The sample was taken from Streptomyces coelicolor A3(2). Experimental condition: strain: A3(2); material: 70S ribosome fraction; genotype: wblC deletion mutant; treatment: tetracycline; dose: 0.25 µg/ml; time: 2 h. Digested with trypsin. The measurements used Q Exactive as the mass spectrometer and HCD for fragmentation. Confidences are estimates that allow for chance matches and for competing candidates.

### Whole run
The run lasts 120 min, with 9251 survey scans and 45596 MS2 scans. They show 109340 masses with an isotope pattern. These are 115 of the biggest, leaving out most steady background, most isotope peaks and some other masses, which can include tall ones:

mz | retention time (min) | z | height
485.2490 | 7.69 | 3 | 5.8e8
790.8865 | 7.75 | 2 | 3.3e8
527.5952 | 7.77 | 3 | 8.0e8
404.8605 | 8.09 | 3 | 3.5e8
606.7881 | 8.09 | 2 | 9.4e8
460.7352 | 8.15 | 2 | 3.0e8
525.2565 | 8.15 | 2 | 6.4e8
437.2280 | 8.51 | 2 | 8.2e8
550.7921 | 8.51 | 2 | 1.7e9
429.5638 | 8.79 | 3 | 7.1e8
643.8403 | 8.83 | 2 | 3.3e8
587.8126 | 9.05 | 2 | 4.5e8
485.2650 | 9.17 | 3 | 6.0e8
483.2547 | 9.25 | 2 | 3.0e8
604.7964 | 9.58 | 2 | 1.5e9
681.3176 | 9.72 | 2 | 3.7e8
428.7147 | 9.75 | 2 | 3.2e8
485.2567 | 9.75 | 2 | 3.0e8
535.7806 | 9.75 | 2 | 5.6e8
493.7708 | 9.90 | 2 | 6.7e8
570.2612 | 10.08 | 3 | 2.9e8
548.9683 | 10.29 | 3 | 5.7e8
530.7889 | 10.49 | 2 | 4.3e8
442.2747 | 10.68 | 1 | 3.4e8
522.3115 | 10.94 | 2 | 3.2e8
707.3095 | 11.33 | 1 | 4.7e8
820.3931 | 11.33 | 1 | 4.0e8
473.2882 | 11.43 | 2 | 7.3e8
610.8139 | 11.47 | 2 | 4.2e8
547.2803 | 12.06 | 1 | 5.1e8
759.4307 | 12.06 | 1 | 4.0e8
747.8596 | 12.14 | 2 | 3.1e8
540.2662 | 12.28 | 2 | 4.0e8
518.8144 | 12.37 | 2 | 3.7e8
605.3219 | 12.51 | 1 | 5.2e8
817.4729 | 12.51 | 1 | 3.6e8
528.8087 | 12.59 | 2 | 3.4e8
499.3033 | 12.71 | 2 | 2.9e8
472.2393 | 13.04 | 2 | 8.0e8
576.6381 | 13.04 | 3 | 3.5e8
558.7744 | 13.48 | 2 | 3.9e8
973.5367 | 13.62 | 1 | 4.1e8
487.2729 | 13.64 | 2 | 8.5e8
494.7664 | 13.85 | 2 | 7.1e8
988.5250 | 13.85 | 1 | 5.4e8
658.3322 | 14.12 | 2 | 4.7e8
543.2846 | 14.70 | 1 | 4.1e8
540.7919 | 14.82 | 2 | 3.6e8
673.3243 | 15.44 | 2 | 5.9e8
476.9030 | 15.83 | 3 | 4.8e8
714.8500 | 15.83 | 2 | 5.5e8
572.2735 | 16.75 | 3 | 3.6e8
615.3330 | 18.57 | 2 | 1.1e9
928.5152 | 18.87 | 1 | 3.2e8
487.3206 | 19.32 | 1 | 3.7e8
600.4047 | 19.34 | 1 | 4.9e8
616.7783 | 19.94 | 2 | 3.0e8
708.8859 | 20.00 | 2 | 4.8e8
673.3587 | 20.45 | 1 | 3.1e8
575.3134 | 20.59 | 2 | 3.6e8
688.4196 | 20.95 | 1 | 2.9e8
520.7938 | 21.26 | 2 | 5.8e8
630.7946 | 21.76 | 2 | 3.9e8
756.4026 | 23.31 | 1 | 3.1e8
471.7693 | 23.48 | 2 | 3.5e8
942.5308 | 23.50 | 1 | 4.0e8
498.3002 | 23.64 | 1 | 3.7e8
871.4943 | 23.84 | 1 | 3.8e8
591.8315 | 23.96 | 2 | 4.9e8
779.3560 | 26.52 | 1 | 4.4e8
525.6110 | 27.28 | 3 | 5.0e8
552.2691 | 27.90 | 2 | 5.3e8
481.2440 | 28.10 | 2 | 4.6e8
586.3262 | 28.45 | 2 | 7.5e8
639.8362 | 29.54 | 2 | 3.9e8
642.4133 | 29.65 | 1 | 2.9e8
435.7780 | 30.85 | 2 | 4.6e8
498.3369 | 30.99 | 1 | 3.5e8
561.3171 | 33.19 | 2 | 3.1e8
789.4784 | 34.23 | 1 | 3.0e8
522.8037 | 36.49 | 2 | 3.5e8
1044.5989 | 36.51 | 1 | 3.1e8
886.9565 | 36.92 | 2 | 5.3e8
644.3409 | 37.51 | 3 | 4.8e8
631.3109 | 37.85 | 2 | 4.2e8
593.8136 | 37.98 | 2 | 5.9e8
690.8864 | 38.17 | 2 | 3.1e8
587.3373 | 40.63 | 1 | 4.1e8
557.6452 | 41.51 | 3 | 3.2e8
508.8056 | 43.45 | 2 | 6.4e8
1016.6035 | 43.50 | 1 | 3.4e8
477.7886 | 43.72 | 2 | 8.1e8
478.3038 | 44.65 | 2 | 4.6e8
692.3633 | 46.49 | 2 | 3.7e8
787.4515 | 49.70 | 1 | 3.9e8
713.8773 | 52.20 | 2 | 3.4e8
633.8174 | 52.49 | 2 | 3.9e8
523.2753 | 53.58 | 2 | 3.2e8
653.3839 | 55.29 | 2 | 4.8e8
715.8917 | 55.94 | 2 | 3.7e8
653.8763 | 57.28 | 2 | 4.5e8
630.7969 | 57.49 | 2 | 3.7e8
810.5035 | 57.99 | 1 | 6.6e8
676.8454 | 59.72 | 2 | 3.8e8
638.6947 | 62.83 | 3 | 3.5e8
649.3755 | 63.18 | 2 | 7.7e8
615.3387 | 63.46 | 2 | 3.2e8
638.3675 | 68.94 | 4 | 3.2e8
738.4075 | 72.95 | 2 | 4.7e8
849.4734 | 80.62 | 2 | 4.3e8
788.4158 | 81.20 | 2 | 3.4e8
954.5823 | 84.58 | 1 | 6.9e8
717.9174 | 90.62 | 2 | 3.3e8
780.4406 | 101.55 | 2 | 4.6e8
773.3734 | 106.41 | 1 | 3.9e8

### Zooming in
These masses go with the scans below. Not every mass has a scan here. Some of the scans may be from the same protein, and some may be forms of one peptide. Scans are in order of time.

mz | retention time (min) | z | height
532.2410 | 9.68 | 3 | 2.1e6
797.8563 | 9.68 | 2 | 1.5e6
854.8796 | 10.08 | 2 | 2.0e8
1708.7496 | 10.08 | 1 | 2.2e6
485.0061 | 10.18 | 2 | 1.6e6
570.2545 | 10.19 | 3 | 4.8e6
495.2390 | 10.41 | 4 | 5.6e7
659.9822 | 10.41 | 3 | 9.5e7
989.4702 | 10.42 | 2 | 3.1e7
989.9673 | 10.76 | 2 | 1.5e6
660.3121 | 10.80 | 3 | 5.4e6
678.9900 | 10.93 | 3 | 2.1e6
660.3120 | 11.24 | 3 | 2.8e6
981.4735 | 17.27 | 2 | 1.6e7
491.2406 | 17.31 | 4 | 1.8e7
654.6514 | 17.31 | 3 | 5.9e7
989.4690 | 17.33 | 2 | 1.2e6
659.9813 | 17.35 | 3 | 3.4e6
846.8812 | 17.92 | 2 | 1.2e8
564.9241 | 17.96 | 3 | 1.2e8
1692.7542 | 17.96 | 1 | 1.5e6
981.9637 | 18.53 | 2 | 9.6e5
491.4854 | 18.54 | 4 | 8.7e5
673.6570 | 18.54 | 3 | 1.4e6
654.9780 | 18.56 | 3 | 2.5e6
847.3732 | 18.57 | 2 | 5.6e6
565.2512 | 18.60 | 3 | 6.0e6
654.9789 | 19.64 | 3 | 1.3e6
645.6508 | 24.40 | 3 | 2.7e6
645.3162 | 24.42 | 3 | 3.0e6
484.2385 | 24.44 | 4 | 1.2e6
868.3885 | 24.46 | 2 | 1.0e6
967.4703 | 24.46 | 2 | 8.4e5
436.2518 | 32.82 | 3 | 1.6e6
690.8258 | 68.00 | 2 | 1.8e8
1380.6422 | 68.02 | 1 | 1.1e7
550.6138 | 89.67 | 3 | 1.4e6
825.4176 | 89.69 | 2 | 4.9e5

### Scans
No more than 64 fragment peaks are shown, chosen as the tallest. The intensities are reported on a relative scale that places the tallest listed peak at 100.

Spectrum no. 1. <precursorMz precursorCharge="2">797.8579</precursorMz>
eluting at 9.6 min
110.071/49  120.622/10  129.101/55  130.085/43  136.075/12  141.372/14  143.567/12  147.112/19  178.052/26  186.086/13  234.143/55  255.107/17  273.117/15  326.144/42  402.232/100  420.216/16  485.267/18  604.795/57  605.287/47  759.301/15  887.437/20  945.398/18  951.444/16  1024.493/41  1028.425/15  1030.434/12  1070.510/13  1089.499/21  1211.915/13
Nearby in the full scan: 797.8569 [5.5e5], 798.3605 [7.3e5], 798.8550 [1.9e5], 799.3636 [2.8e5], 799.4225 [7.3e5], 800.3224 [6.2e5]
Annotation: 402.232 y4, 129.101 y1-H2O, 234.143 y2, 110.071 H immonium, 130.085 y1-NH3, 326.144 b4-H2O, 1024.493 y10-CH4SO, 887.437 y9-CH4SO, 147.112 y1, 945.398 b9, 485.267 y5-CH4SO, 255.107 b3-H2O, 951.444 y9, 759.301 b7, 273.117 b3, 186.086 b2, 136.075 Y immonium
Putative peptide: ANSAYHDSVTM[Oxidation]PASK (firm, 99%)

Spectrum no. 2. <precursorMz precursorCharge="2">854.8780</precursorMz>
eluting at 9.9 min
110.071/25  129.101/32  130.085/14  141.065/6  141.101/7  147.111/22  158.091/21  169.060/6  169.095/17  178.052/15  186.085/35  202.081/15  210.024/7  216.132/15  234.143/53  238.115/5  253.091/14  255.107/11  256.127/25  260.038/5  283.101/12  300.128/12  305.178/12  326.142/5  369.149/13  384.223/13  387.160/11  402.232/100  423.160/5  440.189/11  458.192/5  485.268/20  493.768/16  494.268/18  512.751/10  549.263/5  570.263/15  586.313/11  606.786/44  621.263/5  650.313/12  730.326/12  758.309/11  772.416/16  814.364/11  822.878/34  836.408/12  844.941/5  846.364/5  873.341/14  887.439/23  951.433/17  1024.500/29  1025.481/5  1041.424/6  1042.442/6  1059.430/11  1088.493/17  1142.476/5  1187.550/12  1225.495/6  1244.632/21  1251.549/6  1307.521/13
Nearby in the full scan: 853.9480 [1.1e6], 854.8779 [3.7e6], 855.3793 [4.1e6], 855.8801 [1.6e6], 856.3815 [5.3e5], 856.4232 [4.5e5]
Against scan 1, this peptide measures about 114.04 Da heavier. Shared peaks include scan 1's y1, y2, y4 and y9. Shifted by that mass: scan 1's b2 to 300.128 (b3 here), b3 to 387.160 (b4 here), b7 to 873.341 (b8 here), b9 to 1059.430 (b10 here).
Annotation: 402.232 y4, 234.143 y2, 186.085 b2, 822.878 p-CH4SO++, 129.101 y1-H2O, 1024.500 y10-CH4SO, 110.071 H immonium, 256.127 internal-PAS, 887.439 y9-CH4SO, 147.111 y1, 158.091 a2, 485.268 y5-CH4SO, 169.095 internal-PA, 1088.493 y10, 951.433 y9, 772.416 y8-CH4SO, 202.081 internal-NS, 216.132 y2-H2O, 873.341 b8, 253.091 internal-HD, 130.085 y1-NH3, 384.223 y4-H2O, 1307.521 b12, 369.149 b4-H2O, 1187.550 y11-CH4SO, 836.408 y8, 300.128 b3, 283.101 b3-NH3, 305.178 y3, 650.313 y6, 440.189 b5-H2O, 758.309 b7, 387.160 b4, 1059.430 b10, 586.313 y6-CH4SO, 141.101 internal-PA-CO, 1251.549 y11, 1041.424 b10-H2O, 169.060 b2-NH3, 1142.476 b11-H2O, 458.192 b5, 549.263 y5, 846.364 p-NH3++, 621.263 b6, 238.115 internal-PAS-H2O
Putative peptide: NANSAYHDSVTM[Oxidation]PASK (firm, 99%)

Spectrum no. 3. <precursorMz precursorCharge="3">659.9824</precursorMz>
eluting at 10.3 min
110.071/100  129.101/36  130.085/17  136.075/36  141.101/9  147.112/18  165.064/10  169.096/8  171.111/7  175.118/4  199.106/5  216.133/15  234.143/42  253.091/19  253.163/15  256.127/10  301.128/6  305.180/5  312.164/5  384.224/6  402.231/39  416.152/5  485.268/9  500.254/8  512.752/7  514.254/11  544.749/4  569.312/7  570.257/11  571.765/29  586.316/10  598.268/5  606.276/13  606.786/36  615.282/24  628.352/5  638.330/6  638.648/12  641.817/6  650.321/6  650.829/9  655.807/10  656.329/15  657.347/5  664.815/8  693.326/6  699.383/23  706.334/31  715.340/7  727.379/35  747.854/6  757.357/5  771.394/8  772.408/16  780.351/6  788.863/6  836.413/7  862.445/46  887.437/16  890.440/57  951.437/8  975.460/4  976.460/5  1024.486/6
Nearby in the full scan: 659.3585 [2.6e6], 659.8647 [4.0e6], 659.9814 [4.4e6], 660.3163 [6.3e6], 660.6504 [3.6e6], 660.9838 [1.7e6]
Compared with scan 2, the neutral mass is about 269.18 Da heavier. Shared peaks include scan 2's y1, y2, y3, y4, y8 and y9. Shifted by that mass: that scan's b3 to 569.312 (b5 here), b5 to 727.379 (b7 here), b6 to 890.440 (b8 here).
Annotation: 110.071 H immonium, 890.440 b8, 862.445 a8, 234.143 y2, 402.231 y4, 129.101 y1-H2O, 136.075 Y immonium, 727.379 b7, 706.334 b13-H2O++, 571.765 b10++, 615.282 b11++, 699.383 a7, 253.091 internal-HD, 147.112 y1, 130.085 y1-NH3, 887.437 y9-CH4SO, 253.163 b2-NH3, 216.133 y2-H2O, 606.276 b11-H2O++, 638.648 p-CH4SO+++, 514.254 b9++, 570.257 y16+++, 586.316 y6-CH4SO, 256.127 internal-PAS, 655.807 b12-H2O++, 141.101 internal-PA-CO, 485.268 y5-CH4SO, 664.815 b12++, 169.096 internal-PA, 951.437 y9, 715.340 b13++, 569.312 b5, 836.413 y8, 512.752 y10-CH4SO++, 638.330 b6-H2O, 301.128 internal-YH, 384.224 y4-H2O, 788.863 b14++, 305.180 y3, 416.152 internal-YHD, 544.749 y10++
Putative peptide: LRNANSAYHDSVTM[Oxidation]PASK (firm, 99%)

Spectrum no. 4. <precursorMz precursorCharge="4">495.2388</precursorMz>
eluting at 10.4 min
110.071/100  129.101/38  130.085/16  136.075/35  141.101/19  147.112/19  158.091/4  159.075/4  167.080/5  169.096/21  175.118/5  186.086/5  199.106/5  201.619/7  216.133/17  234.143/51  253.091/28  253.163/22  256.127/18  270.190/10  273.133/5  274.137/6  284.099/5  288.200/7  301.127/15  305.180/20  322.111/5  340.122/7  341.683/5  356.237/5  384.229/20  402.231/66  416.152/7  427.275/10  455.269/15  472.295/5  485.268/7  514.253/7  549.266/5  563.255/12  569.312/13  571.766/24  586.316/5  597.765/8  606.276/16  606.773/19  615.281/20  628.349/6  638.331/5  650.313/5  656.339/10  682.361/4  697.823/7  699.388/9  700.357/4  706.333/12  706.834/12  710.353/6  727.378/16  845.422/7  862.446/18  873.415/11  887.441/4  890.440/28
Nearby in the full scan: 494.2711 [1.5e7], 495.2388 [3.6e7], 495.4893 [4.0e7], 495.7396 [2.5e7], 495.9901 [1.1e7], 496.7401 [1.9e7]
Same neutral mass as scan 3, in a different charge state and at about the same time. Shared peaks include scan 3's b8, b9++, b10++, b11++, y1, y2, y3 and y4.
Annotation: 110.071 H immonium, 402.231 y4, 234.143 y2, 129.101 y1-H2O, 136.075 Y immonium, 890.440 b8, 253.091 internal-HD, 571.766 b10++, 253.163 b2-NH3, 169.096 internal-PA, 384.229 b3, 615.281 b11++, 305.180 y3, 141.101 internal-PA-CO, 606.773 b11-NH3++, 147.112 y1, 256.127 internal-PAS, 862.446 a8, 216.133 y2-H2O, 727.378 b7, 606.276 b11-H2O++, 130.085 y1-NH3, 301.127 internal-YH, 455.269 b4, 569.312 b5, 563.255 b10-NH3++, 706.834 b13-H2O++ M+1, 706.333 b13-H2O++, 873.415 b8-NH3, 656.339 b6, 270.190 b2, 427.275 a4, 699.388 a7, 416.152 internal-YHD, 514.253 b9++, 201.619 y4++, 485.268 y5-CH4SO, 340.122 internal-HDS, 710.353 b7-NH3, 628.349 a6, 650.313 y6, 273.133 internal-YH-CO, 186.086 internal-NA, 356.237 a3, 322.111 internal-HDS-H2O, 586.316 y6-CH4SO, 549.266 y5, 638.331 b6-H2O, 158.091 internal-NA-CO, 887.441 y9-CH4SO, 159.075 internal-SA
Putative peptide: LRNANSAYHDSVTM[Oxidation]PASK (firm, 99%)

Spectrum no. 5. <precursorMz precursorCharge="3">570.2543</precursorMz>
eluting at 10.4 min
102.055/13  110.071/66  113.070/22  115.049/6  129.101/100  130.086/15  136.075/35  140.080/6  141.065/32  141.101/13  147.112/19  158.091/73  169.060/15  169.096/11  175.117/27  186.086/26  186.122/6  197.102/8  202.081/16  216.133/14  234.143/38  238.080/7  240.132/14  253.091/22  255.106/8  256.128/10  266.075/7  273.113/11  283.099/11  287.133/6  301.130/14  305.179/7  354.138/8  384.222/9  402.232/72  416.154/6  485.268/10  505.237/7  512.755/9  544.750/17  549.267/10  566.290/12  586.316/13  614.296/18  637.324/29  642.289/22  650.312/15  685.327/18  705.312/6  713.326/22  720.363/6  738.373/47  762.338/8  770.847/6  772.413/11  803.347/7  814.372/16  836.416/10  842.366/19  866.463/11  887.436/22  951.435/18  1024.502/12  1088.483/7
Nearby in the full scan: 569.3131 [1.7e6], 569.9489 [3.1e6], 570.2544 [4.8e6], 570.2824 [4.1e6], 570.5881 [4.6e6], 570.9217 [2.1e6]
The same neutral mass as scan 2, in a different charge state. Recurring here: scan 2's y1, y2, y3, y4, y5, y6, y8 and y9.
Annotation: 129.101 y1-H2O, 158.091 a2, 402.232 y4, 110.071 H immonium, 234.143 y2, 136.075 Y immonium, 186.086 b2, 253.091 internal-HD, 887.436 y9-CH4SO, 147.112 y1, 951.435 y9, 544.750 y10++, 202.081 internal-NS, 169.060 b2-NH3, 130.086 y1-NH3, 650.312 y6, 301.130 internal-YH, 216.133 y2-H2O, 141.101 internal-PA-CO, 586.316 y6-CH4SO, 1024.502 y10-CH4SO, 772.413 y8-CH4SO, 169.096 internal-PA, 283.099 b3-NH3, 256.128 internal-PAS, 549.267 y5, 485.268 y5-CH4SO, 836.416 y8, 384.222 y4-H2O, 512.755 y10-CH4SO++, 762.338 y14++, 305.179 y3, 416.154 internal-YHD, 705.312 y13++
Putative peptide: NANSAYHDSVTM[Oxidation]PASK (firm, 99%)
Likely also present: GRDGGAGAAEKTAYVER, charge 3, m/z 569.95; its peaks: 175.117 y1, 566.290 y4, 637.324 y5, 642.289 b8, 713.326 b9, 738.373 y6, 842.366 b10, 866.463 y7

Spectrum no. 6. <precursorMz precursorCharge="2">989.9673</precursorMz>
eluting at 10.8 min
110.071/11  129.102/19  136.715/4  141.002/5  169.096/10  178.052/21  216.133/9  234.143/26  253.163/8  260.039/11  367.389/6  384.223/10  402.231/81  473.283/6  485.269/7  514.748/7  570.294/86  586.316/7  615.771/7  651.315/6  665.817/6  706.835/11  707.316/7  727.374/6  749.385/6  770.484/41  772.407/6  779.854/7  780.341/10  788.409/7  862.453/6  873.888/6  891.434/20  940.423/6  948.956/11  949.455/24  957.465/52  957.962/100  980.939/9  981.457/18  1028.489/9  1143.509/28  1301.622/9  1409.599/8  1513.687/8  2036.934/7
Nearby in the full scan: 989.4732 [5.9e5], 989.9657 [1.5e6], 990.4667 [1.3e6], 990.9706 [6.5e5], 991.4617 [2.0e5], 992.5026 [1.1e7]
Against scan 4, the neutral mass is about 0.99 Da heavier. The peaks in common include scan 4's y2 and y4. Shifted by that mass, divided by the ion's charge: scan 4's b5 to 570.294, b8 to 891.434, b9++ to 514.748, b11++ to 615.771.
Annotation: 957.962 p-CH4SO++, 570.294 b5, 402.231 y4, 1143.509 b10, 234.143 y2, 891.434 b8, 129.102 y1-H2O, 981.457 p-NH3++, 110.071 H immonium, 706.835 b13-H2O++, 169.096 internal-PA, 384.223 y4-H2O, 780.341 b14-H2O++, 1028.489 b9, 980.939 p-H2O++, 216.133 y2-H2O, 1513.687 b14-CH4SO, 253.163 b2-NH3, 1409.599 y13, 514.748 b9++, 485.269 y5-CH4SO, 615.771 b11++, 586.316 y6-CH4SO, 707.316 b13-NH3++, 749.385 y7
Putative peptide: LRNAN[Deamidated]SAYHDSVTM[Oxidation]PASK (fair, 65%); LRN[Deamidated]ANSAYHDSVTM[Oxidation]PASK (speculative, 15%)

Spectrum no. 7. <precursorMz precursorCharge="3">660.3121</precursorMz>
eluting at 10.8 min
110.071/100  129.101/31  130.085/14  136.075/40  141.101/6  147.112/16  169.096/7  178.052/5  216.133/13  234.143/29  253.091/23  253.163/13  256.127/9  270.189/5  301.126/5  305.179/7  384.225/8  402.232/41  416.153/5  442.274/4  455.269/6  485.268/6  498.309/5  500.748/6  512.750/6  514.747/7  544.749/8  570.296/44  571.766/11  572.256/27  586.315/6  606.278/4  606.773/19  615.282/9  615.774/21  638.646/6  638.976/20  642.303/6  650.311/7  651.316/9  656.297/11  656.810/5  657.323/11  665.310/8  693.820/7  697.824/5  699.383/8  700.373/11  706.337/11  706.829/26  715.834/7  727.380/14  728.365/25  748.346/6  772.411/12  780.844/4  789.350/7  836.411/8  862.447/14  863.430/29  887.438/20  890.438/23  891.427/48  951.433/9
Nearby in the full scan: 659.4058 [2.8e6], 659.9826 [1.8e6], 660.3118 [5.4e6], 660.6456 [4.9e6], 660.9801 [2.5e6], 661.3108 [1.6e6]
Against scan 4, this peptide measures about 0.99 Da heavier. Shared peaks include that scan's b2, b4, y1, y2, y3, y4 and y6. Moved by the same mass, divided by the ion's charge: scan 4's b5 to 570.296, b6 to 657.323, b7 to 728.365, b8 to 891.427, b9++ to 514.747.
Annotation: 110.071 H immonium, 891.427 b8, 570.296 b5, 402.232 y4, 136.075 Y immonium, 129.101 y1-H2O, 863.430 a8, 234.143 y2, 572.256 b10++, 706.829 b13-H2O++, 728.365 b7, 253.091 internal-HD, 615.774 b11++, 887.438 y9-CH4SO, 638.976 p-CH4SO+++, 606.773 b11-H2O++, 147.112 y1, 130.085 y1-NH3, 253.163 b2-NH3, 216.133 y2-H2O, 772.411 y8-CH4SO, 700.373 a7, 656.297 b12-H2O++, 657.323 b6, 951.433 y9, 256.127 internal-PAS, 836.411 y8, 544.749 y10++, 665.310 b12++, 384.225 y4-H2O, 305.179 y3, 169.096 internal-PA, 789.350 b14++, 650.311 y6, 514.747 b9++, 715.834 b13++, 485.268 y5-CH4SO, 141.101 internal-PA-CO, 512.750 y10-CH4SO++, 586.315 y6-CH4SO, 455.269 b4, 416.153 internal-YHD, 301.126 internal-YH, 270.189 b2, 780.844 b14-NH3++
Putative peptide: LRNAN[Deamidated]SAYHDSVTM[Oxidation]PASK (good, 95%)

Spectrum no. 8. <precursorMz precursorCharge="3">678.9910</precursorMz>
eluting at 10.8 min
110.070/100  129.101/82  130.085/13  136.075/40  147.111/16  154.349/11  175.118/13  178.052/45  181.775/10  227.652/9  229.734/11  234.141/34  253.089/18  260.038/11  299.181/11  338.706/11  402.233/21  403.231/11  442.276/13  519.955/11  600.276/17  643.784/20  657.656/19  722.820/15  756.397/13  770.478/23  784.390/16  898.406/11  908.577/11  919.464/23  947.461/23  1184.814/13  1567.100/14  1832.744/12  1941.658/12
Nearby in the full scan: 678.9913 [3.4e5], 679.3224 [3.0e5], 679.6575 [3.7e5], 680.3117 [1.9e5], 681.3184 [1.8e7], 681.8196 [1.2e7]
Annotation: 110.070 H immonium, 129.101 y1-H2O, 136.075 Y immonium, 234.141 y2, 947.461 b8, 919.464 a8, 402.233 y4, 643.784 b11++, 657.656 p-CH4SO+++, 253.089 internal-HD, 600.276 b10++, 784.390 b7, 147.111 y1, 130.085 y1-NH3, 756.397 a7
Putative peptide: [Carbamidomethyl]-LRNANSAYHDSVTM[Oxidation]PASK (speculative, 35%)

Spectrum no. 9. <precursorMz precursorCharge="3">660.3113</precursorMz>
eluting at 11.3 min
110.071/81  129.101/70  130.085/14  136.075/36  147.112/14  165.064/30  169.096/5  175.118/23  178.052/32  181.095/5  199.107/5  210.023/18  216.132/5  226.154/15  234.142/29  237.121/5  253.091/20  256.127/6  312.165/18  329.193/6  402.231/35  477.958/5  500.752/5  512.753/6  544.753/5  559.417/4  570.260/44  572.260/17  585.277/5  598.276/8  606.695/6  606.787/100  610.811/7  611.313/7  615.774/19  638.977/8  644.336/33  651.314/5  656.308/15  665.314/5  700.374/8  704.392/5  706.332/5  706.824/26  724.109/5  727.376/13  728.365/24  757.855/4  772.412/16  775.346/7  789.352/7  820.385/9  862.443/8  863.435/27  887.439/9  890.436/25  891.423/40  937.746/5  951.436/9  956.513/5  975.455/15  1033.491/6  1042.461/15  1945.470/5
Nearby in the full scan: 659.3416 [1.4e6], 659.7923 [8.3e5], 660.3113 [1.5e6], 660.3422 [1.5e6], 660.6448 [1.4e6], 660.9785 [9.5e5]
The same precursor as scan 7. A modification may sit on another residue here, which would move the fragments between the two sites. Shared peaks include that scan's b11++, b12++, b14++, y1, y2, y4, y9 and y10++.
Annotation: 110.071 H immonium, 129.101 y1-H2O, 891.423 b8, 136.075 Y immonium, 402.231 y4, 234.142 y2, 863.435 a8, 706.824 b13-H2O++, 728.365 b7, 615.774 b11++, 572.260 b10++, 772.412 y8-CH4SO, 656.308 b12-H2O++, 130.085 y1-NH3, 147.112 y1, 951.436 y9, 887.439 y9-CH4SO, 638.977 p-CH4SO+++, 700.374 a7, 789.352 b14++, 256.127 internal-PAS, 512.753 y10-CH4SO++, 544.753 y10++, 216.132 y2-H2O, 665.314 b12++
Putative peptide: LRN[Deamidated]ANSAYHDSVTM[Oxidation]PASK (tentative, 55%); LRNAN[Deamidated]SAYHDSVTM[Oxidation]PASK (speculative, 35%)

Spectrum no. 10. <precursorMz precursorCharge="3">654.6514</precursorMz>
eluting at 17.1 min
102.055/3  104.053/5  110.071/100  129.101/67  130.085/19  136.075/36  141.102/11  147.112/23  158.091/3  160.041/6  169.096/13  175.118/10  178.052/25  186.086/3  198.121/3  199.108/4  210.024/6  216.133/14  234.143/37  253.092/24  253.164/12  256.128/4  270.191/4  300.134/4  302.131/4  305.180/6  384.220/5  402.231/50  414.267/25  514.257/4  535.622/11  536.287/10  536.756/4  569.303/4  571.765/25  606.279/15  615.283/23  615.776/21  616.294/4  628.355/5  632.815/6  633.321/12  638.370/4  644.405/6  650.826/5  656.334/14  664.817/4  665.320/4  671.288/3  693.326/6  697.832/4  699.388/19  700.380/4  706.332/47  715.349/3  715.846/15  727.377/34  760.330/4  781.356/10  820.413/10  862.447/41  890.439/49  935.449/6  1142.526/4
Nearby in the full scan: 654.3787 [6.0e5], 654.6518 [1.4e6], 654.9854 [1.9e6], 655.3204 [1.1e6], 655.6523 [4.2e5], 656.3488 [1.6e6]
Compared with scan 3, the neutral mass is about 15.99 Da lighter. Recurring here: that scan's b10++, b11++, b12++, b13++, y1, y2, y3 and y4. Moved by the same mass, divided by the ion's charge: that scan's y8 to 820.413, y9 to 935.449, y10++ to 536.756.
Annotation: 110.071 H immonium, 129.101 y1-H2O, 402.231 y4, 890.439 b8, 706.332 b13-H2O++, 862.447 a8, 234.143 y2, 136.075 Y immonium, 727.377 b7, 571.765 b10++, 253.092 internal-HD, 615.283 b11++, 147.112 y1, 130.085 y1-NH3, 699.388 a7, 606.279 b11-H2O++, 656.334 b6, 216.133 y2-H2O, 169.096 internal-PA, 253.164 b2-NH3, 141.102 internal-PA-CO, 820.413 y8, 781.356 y15-NH3++, 305.180 y3, 935.449 y9, 384.220 y4-H2O, 104.053 M immonium, 514.257 b9++, 665.320 b12++ M+1, 256.128 internal-PAS, 664.817 b12++, 300.134 internal-MPA, 270.191 b2, 569.303 b5, 536.756 y10++, 302.131 internal-DSV, 1142.526 b10, 715.349 b13++, 186.086 internal-NA, 158.091 internal-NA-CO
Putative peptide: LRNANSAYHDSVTMPASK (firm, 99%)

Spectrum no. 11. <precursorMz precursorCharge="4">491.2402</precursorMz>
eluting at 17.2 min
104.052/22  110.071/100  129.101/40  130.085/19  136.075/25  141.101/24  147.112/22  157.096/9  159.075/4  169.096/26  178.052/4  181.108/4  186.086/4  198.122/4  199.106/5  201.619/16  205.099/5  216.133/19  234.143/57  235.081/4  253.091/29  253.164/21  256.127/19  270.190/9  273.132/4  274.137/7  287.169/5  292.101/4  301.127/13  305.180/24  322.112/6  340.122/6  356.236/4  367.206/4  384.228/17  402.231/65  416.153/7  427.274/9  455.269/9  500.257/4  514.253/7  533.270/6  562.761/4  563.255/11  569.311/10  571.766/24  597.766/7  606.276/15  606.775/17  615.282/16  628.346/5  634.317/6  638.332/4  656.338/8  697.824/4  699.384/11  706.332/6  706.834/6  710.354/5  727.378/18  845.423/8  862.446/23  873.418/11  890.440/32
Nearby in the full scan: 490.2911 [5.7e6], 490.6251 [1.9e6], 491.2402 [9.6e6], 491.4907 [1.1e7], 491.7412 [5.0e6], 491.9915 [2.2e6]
The same neutral mass as scan 10, at another charge and at about the same time. The peaks in common include that scan's b8, b9++, b10++, b11++, y1, y2, y3 and y4.
Annotation: 110.071 H immonium, 402.231 y4, 234.143 y2, 129.101 y1-H2O, 890.440 b8, 253.091 internal-HD, 169.096 internal-PA, 136.075 Y immonium, 305.180 y3, 141.101 internal-PA-CO, 571.766 b10++, 862.446 a8, 147.112 y1, 104.052 M immonium, 253.164 b2-NH3, 216.133 y2-H2O, 130.085 y1-NH3, 256.127 internal-PAS, 727.378 b7, 606.775 b11-H2O++ M+1, 384.228 b3, 201.619 y4++, 615.282 b11++, 606.276 b11-H2O++, 301.127 internal-YH, 699.384 a7, 873.418 b8-NH3, 563.255 b10-NH3++, 569.311 b5, 455.269 b4, 270.190 b2, 427.274 a4, 656.338 b6, 416.153 internal-YHD, 514.253 b9++, 706.834 b13-H2O++ M+1, 340.122 internal-HDS, 533.270 y5, 634.317 y6, 322.112 internal-HDS-H2O, 706.332 b13-H2O++, 710.354 b7-NH3, 287.169 y3-H2O, 628.346 a6, 638.332 b6-H2O, 159.075 internal-SA, 186.086 internal-NA, 273.132 internal-YH-CO, 356.236 a3, 367.206 b3-NH3, 562.761 b10-H2O++
Putative peptide: LRNANSAYHDSVTMPASK (firm, 99%)

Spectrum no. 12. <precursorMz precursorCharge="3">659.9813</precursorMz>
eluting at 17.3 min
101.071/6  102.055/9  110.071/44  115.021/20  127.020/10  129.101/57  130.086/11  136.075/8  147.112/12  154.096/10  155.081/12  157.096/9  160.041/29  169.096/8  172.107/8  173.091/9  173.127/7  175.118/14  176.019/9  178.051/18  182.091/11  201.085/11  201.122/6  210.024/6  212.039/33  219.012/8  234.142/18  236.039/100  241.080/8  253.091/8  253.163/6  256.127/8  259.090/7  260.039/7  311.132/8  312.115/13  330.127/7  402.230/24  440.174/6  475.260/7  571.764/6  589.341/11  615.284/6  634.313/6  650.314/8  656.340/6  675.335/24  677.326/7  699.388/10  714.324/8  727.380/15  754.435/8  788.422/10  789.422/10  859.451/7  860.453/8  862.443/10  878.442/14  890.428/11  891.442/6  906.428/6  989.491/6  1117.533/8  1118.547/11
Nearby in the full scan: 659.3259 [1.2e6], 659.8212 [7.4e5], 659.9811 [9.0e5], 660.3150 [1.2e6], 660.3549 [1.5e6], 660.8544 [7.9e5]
The same precursor as scan 3, but 7 min later. Shared peaks include that scan's b7, b8, b10++, b11++, y1, y2 and y4.
Annotation: 129.101 y1-H2O, 110.071 H immonium, 402.230 y4, 234.142 y2, 727.380 b7, 147.112 y1, 130.086 y1-NH3, 890.428 b8, 862.443 a8, 699.388 a7, 136.075 Y immonium, 650.314 y6, 253.163 b2-NH3, 656.340 b6, 571.764 b10++, 615.284 b11++
Putative peptide: LRNANSAYHDSVTM[Oxidation]PASK (good, 90%)

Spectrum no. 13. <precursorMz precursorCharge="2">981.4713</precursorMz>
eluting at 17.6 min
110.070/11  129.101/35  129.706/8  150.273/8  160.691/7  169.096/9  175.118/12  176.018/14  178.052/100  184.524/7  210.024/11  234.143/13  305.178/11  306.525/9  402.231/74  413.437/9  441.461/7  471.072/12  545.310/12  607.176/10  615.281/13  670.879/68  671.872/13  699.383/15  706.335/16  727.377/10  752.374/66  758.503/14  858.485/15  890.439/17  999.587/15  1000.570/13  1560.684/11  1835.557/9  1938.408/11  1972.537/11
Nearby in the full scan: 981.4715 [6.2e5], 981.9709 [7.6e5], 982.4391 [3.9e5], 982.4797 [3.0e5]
The same neutral mass as scan 11, at another charge and at about the same time. Shared peaks include scan 11's b7, b8, b11++, y2, y3 and y4.
Annotation: 402.231 y4, 129.101 y1-H2O, 890.439 b8, 706.335 b13-H2O++, 699.383 a7, 615.281 b11++, 234.143 y2, 110.070 H immonium, 1560.684 y15-H2O, 305.178 y3, 727.377 b7
Putative peptide: LRNANSAYHDSVTMPASK (good, 90%)

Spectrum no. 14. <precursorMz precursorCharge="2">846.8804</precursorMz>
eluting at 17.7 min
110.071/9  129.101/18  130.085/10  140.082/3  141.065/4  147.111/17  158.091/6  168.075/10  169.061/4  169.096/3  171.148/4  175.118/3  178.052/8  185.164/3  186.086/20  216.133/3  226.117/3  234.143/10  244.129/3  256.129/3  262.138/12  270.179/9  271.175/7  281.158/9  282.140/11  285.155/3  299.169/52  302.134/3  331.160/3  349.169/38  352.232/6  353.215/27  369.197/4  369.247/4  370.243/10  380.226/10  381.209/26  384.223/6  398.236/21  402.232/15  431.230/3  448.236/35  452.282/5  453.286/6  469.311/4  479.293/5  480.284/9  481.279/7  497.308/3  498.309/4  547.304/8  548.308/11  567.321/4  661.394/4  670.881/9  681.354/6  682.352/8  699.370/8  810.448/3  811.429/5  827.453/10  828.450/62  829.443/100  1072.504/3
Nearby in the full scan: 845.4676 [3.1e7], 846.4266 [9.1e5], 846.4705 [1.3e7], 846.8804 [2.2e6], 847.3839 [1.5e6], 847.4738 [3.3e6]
Against scan 5, this peptide measures about 15.99 Da lighter. Shared peaks include that scan's b2, y1, y2 and y4.
Annotation: 186.086 b2, 129.101 y1-H2O, 147.111 y1, 402.232 y4, 130.085 y1-NH3, 168.075 b2-H2O, 234.143 y2, 110.071 H immonium, 384.223 y4-H2O, 158.091 a2, 169.061 b2-NH3, 1072.504 y10, 216.133 y2-H2O
Putative peptide: NANSAYHDSVTMPASK (good, 90%)

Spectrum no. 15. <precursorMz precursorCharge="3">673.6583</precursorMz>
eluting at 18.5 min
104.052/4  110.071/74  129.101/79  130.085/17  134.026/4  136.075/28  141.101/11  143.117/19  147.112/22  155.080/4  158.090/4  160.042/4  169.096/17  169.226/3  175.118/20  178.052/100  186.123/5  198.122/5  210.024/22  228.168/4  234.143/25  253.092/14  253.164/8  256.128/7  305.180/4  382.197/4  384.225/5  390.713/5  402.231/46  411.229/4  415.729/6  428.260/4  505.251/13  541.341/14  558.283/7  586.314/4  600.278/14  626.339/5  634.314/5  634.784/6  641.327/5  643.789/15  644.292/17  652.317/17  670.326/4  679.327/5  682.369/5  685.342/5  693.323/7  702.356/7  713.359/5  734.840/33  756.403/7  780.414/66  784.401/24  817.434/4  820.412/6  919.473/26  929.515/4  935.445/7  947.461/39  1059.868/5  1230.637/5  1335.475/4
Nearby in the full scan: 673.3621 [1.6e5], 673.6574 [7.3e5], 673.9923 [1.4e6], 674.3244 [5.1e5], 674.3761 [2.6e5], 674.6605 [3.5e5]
Annotation: 129.101 y1-H2O, 110.071 H immonium, 402.231 y4, 947.461 b8, 734.840 b13-H2O++, 136.075 Y immonium, 234.143 y2, 784.401 b7, 147.112 y1, 143.117 a1, 644.292 b11++ M+1, 130.085 y1-NH3, 169.096 internal-PA, 643.789 b11++, 600.278 b10++, 253.092 internal-HD, 141.101 internal-PA-CO, 756.403 a7, 693.323 b12++, 935.445 y9, 256.128 internal-PAS, 634.784 b11-H2O++, 820.412 y8, 626.339 b5, 384.225 y4-H2O, 634.314 y6, 713.359 b6, 305.180 y3, 104.052 M immonium
Putative peptide: [Carbamidomethyl]-LRNANSAYHDSVTMPASK (tentative, 45%)

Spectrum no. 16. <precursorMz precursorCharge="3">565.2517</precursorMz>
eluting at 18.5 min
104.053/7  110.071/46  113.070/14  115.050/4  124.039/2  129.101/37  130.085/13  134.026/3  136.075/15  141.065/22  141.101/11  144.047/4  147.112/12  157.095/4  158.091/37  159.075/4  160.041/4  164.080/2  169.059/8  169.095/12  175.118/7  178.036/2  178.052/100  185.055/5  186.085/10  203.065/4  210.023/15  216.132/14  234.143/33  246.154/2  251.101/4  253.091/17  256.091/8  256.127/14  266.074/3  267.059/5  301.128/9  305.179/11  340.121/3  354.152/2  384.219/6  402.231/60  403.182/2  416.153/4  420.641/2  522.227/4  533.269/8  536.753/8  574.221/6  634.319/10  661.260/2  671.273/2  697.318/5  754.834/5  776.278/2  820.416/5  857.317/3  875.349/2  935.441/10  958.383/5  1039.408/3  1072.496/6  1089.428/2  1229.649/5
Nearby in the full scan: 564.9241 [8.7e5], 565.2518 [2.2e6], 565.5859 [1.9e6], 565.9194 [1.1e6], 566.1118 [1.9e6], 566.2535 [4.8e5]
Against scan 14, the neutral mass is about 0.99 Da heavier. Shared peaks include that scan's b2, y1, y2, y4 and y10.
Annotation: 402.231 y4, 110.071 H immonium, 129.101 y1-H2O, 158.091 a2, 234.143 y2, 141.065 internal-SA-H2O, 253.091 internal-HD, 136.075 Y immonium, 256.127 internal-PAS, 216.132 y2-H2O, 130.085 y1-NH3, 169.095 internal-PA, 147.112 y1, 305.179 y3, 141.101 internal-PA-CO, 634.319 y6, 935.441 y9, 186.085 b2, 301.128 internal-YH, 533.269 y5, 536.753 y10++, 169.059 b2-NH3, 104.053 M immonium, 384.219 y4-H2O, 1072.496 y10, 820.416 y8, 185.055 internal-N[Deamidated]S-H2O, 754.834 y14++, 697.318 y13++, 416.153 internal-YHD, 159.075 internal-SA, 203.065 internal-N[Deamidated]S, 340.121 internal-HDS, 403.182 internal-DSVT
Putative peptide: NAN[Deamidated]SAYHDSVTMPASK (firm, 99%)

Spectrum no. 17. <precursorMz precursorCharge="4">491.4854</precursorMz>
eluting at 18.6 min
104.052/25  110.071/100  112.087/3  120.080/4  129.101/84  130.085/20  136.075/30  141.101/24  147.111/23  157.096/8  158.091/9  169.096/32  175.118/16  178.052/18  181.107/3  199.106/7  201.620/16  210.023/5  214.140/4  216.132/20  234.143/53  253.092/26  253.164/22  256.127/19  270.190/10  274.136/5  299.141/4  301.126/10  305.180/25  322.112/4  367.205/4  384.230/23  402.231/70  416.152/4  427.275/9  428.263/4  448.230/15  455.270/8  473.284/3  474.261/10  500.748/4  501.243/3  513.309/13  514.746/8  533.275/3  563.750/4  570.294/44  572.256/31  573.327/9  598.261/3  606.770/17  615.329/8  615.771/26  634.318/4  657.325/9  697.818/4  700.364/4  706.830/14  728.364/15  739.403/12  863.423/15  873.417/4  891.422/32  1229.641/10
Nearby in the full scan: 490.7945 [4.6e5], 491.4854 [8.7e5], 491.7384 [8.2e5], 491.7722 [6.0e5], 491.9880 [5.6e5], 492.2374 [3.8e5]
Relative to scan 10, the neutral mass is about 0.98 Da heavier. Recurring here: scan 10's b2, y1, y2, y3 and y4. Shifted by that mass, divided by the ion's charge: scan 10's b5 to 570.294, b6 to 657.325, b7 to 728.364, b8 to 891.422, b9++ to 514.746.
Annotation: 110.071 H immonium, 129.101 y1-H2O, 402.231 y4, 234.143 y2, 570.294 b5, 891.422 b8, 169.096 internal-PA, 572.256 b10++, 136.075 Y immonium, 615.771 b11++, 253.092 internal-HD, 104.052 M immonium, 305.180 y3, 141.101 internal-PA-CO, 147.111 y1, 384.230 b3, 253.164 b2-NH3, 130.085 y1-NH3, 216.132 y2-H2O, 256.127 internal-PAS, 606.770 b11-H2O++, 201.620 y4++, 728.364 b7, 706.830 b13-H2O++, 301.126 internal-YH, 270.190 b2, 657.325 b6, 427.275 a4, 514.746 b9++, 455.270 b4, 700.364 a7, 563.750 b10-NH3++, 634.318 y6, 873.417 b8-H2O, 367.205 b3-NH3, 416.152 internal-YHD, 533.275 y5, 112.087 R-NH3 immonium
Putative peptide: LRNAN[Deamidated]SAYHDSVTMPASK (firm, 98%)

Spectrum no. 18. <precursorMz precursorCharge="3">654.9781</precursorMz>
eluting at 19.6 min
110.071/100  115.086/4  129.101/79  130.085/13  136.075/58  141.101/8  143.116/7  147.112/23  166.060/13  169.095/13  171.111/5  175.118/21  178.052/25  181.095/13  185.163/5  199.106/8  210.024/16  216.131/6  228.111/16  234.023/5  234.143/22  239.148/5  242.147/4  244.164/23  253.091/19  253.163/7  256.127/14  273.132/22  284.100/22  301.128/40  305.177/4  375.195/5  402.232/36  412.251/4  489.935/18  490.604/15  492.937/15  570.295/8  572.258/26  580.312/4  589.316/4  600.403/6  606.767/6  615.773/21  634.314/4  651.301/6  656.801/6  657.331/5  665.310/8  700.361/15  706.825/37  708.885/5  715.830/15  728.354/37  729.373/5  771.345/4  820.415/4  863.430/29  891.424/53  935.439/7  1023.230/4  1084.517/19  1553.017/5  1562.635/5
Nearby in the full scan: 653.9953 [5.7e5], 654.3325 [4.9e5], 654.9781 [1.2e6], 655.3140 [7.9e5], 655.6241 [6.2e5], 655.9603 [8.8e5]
Annotation: 110.071 H immonium, 129.101 y1-H2O, 136.075 Y immonium, 891.424 b8, 301.128 internal-YH, 706.825 b13-H2O++, 402.232 y4, 863.430 a8, 572.258 b10++, 147.112 y1, 234.143 y2, 273.132 internal-YH-CO, 615.773 b11++, 253.091 internal-HD, 715.830 b13++, 256.127 internal-PAS, 130.085 y1-NH3, 169.095 internal-PA, 570.295 b5, 141.101 internal-PA-CO, 665.310 b12++, 253.163 b2-NH3, 935.439 y9, 216.131 y2-H2O, 606.767 b11-H2O++, 657.331 b6, 634.314 y6, 305.177 y3, 820.415 y8
Putative peptide: LRN[Deamidated]ANSAYHDSVTMPASK (tentative, 50%); LRNAN[Deamidated]SAYHDSVTMPASK (tentative, 50%)

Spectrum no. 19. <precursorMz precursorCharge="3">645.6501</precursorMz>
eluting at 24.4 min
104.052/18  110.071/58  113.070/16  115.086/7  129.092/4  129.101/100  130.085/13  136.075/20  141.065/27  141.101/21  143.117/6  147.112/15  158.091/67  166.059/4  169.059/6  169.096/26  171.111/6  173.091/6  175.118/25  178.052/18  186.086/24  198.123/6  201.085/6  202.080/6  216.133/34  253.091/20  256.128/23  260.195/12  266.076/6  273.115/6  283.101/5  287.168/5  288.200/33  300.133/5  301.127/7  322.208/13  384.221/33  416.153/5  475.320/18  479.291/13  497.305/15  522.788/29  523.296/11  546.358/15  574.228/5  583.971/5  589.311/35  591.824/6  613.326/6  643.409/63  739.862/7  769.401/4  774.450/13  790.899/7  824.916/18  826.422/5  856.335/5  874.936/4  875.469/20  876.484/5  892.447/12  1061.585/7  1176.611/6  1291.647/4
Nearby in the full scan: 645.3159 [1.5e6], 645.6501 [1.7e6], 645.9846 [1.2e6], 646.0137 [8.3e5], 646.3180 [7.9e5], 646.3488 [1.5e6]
Annotation: 129.101 y1-H2O, 158.091 a2, 643.409 y6, 110.071 H immonium, 384.221 internal-PASK, 522.788 y10-NH3++, 186.086 b2, 256.128 internal-PAS, 136.075 Y immonium, 475.320 y4, 104.052 M immonium, 147.112 y1, 497.305 internal-PASKI, 546.358 y5, 774.450 y7, 322.208 y6++, 130.085 y1-NH3, 260.195 y2, 1061.585 y10, 1176.611 y11, 273.115 internal-ANS, 169.059 b2-NH3, 287.168 internal-ASK, 300.133 b3, 283.101 b3-NH3, 416.153 internal-YHD, 874.936 y16++
Putative peptide: NANSAYHDSVTMPASKIK with an M+1 precursor (firm, 99%)

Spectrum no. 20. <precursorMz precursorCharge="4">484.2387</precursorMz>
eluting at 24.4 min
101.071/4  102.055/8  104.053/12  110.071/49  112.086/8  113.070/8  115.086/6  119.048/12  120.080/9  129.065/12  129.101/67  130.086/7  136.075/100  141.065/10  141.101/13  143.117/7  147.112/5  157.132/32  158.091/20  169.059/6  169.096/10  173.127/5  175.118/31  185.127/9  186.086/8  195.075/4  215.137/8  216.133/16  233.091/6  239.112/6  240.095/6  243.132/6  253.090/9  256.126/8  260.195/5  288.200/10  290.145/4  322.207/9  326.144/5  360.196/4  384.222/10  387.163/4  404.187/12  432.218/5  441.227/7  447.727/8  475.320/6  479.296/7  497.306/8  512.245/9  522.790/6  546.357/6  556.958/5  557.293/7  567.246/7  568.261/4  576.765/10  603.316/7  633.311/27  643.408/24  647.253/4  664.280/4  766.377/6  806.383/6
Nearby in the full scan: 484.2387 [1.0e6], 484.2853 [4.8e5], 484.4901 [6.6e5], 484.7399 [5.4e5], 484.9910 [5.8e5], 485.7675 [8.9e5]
Against scan 14, this peptide measures about 241.18 Da heavier. Recurring here: that scan's b2 and y1. Moved by the same mass: scan 14's y2 to 475.320 (y4 here), y4 to 643.408 (y6 here).
Annotation: 136.075 Y immonium, 129.101 y1-H2O, 110.071 H immonium, 643.408 y6, 158.091 a2, 104.053 M immonium, 384.222 internal-PASK, 322.207 y6++, 497.306 internal-PASKI, 186.086 b2, 256.126 internal-PAS, 130.086 y1-NH3, 475.320 y4, 522.790 y10-NH3++, 546.357 y5, 169.059 b2-NH3, 147.112 y1, 260.195 y2, 387.163 b4
Putative peptide: NANSAYHDSVTMPASKIK (good, 90%)

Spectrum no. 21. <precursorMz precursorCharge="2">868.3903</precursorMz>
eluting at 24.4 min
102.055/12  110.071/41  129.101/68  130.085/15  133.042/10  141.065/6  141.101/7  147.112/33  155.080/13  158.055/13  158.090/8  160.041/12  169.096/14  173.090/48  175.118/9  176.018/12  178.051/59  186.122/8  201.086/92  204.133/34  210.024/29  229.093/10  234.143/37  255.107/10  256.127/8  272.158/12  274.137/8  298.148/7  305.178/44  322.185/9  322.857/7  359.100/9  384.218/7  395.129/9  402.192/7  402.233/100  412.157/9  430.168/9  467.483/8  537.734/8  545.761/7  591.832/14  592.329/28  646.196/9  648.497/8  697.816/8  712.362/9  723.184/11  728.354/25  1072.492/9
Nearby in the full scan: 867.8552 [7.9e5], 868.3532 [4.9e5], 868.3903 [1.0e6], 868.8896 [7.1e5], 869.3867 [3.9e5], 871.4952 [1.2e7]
Relative to scan 14, this peptide measures about 43.02 Da heavier. Shared peaks include scan 14's y1, y2, y4 and y10.
Annotation: 402.233 y4, 129.101 y1-H2O, 305.178 y3, 110.071 H immonium, 234.143 y2, 147.112 y1, 130.085 y1-NH3, 158.055 b1, 229.093 b2, 1072.492 y10, 412.157 b4-H2O, 430.168 b4, 256.127 internal-PAS, 384.218 y4-H2O, 402.192 y8-NH3++
Putative peptide: [Carbamyl]-NANSAYHDSVTMPASK (good, 90%)

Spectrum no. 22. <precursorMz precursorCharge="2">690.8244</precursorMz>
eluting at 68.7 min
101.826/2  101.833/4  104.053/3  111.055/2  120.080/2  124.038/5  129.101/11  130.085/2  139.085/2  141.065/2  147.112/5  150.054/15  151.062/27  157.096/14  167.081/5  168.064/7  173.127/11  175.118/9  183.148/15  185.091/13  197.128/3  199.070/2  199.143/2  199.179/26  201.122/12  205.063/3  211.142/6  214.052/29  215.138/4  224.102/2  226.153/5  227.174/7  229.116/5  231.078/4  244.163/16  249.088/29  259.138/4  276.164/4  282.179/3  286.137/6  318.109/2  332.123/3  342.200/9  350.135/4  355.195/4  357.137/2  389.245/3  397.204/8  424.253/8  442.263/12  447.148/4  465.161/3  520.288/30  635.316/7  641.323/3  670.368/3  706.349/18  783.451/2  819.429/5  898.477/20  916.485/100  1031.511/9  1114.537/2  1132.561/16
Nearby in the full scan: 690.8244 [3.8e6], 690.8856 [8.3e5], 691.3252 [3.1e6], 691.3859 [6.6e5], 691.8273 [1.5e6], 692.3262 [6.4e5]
Annotation: 916.485 y8, 520.288 y4, 249.088 b2, 898.477 y8-H2O, 706.349 y6, 1132.561 y10, 183.148 internal-PI-CO, 185.091 b2-CH4SO, 1031.511 y9, 175.118 y1, 397.204 internal-DPIA, 635.316 y5, 211.142 internal-PI, 286.137 b3-CH4SO, 819.429 y7, 259.138 y2-NH3, 231.078 b2-H2O, 276.164 y2, 215.138 internal-LT, 350.135 b3, 447.148 b4-H2O, 332.123 b3-H2O, 465.161 b4, 282.179 internal-PIA, 104.053 M immonium, 389.245 y3, 641.323 internal-PIADML, 197.128 internal-LT-H2O, 318.109 internal-ADM, 1114.537 y10-H2O
Putative peptide: TM[Oxidation]TDPIADMLTR (firm, 99%)

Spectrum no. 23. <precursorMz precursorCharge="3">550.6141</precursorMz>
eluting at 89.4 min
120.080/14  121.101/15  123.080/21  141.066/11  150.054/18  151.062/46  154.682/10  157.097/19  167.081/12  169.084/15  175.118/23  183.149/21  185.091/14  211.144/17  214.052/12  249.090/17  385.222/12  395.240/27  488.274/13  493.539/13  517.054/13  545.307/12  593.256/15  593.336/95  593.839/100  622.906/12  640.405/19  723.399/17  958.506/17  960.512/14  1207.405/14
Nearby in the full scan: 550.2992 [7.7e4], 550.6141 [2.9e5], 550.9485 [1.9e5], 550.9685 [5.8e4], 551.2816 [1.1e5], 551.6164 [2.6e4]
Annotation: 593.839 y10++ M+1, 593.336 y10++, 395.240 y6++, 175.118 y1, 958.506 y8-NH3, 249.090 b2, 185.091 b2-CH4SO, 488.274 y8++
Putative peptide: TM[Oxidation]TDPIADMLTRLR (good, 90%)

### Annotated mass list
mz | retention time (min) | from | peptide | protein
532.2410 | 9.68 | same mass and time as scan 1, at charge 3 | ANSAYHDSVTM[Oxidation]PASK | rpsH
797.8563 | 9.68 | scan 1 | ANSAYHDSVTM[Oxidation]PASK | rpsH
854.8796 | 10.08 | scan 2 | NANSAYHDSVTM[Oxidation]PASK | rpsH
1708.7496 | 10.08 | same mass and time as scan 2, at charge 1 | NANSAYHDSVTM[Oxidation]PASK | rpsH
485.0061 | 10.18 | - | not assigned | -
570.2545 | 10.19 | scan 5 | NANSAYHDSVTM[Oxidation]PASK | rpsH
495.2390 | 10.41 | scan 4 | LRNANSAYHDSVTM[Oxidation]PASK | rpsH
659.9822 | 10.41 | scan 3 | LRNANSAYHDSVTM[Oxidation]PASK | rpsH
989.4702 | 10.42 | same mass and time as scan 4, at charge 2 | LRNANSAYHDSVTM[Oxidation]PASK | rpsH
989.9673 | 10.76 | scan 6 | LRNAN[Deamidated]SAYHDSVTM[Oxidation]PASK (site uncertain) | rpsH
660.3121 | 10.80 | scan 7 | LRNAN[Deamidated]SAYHDSVTM[Oxidation]PASK | rpsH
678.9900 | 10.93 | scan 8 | [Carbamidomethyl]-LRNANSAYHDSVTM[Oxidation]PASK (only a guess) | rpsH, if the peptide is right
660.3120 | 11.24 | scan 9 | LRN[Deamidated]ANSAYHDSVTM[Oxidation]PASK (site uncertain) | rpsH
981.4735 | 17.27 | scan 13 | LRNANSAYHDSVTMPASK | rpsH
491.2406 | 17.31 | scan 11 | LRNANSAYHDSVTMPASK | rpsH
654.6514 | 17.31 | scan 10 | LRNANSAYHDSVTMPASK | rpsH
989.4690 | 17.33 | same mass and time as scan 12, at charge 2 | LRNANSAYHDSVTM[Oxidation]PASK | rpsH
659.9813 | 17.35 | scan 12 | LRNANSAYHDSVTM[Oxidation]PASK | rpsH
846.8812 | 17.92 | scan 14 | NANSAYHDSVTMPASK | rpsH
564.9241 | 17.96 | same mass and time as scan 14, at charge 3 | NANSAYHDSVTMPASK | rpsH
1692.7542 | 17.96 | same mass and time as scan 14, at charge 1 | NANSAYHDSVTMPASK | rpsH
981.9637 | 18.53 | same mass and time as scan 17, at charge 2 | LRNAN[Deamidated]SAYHDSVTMPASK | rpsH
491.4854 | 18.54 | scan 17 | LRNAN[Deamidated]SAYHDSVTMPASK | rpsH
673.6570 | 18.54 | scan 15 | [Carbamidomethyl]-LRNANSAYHDSVTMPASK (only a guess) | rpsH, if the peptide is right
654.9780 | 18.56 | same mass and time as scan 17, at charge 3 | LRNAN[Deamidated]SAYHDSVTMPASK | rpsH
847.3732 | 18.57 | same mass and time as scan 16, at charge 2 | NAN[Deamidated]SAYHDSVTMPASK | rpsH
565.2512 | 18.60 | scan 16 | NAN[Deamidated]SAYHDSVTMPASK | rpsH
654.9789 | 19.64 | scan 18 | LRN[Deamidated]ANSAYHDSVTMPASK (site uncertain) | rpsH
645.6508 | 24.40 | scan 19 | NANSAYHDSVTMPASKIK with an M+1 precursor | rpsH
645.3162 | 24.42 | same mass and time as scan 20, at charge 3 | NANSAYHDSVTMPASKIK | rpsH
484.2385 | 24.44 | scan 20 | NANSAYHDSVTMPASKIK | rpsH
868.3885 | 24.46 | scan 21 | [Carbamyl]-NANSAYHDSVTMPASK | rpsH
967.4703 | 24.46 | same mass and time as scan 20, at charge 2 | NANSAYHDSVTMPASKIK | rpsH
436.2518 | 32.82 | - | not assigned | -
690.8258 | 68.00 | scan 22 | TM[Oxidation]TDPIADMLTR | rpsH
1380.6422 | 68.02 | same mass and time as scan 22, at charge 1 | TM[Oxidation]TDPIADMLTR | rpsH
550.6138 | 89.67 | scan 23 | TM[Oxidation]TDPIADMLTRLR | rpsH
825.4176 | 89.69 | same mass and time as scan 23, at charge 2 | TM[Oxidation]TDPIADMLTRLR | rpsH

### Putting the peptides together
- Scans 1, 2, 3, 4, 5, 6, 7, 9, 10, 11, 12, 13, 14, 16, 17, 18, 19, 20, 21, 22 and 23: 6 peptides of Small ribosomal subunit protein uS8 (rpsH, P49399). These scans cover residues 2-33 of its 132 residues. Scans 8 and 15 may belong here too.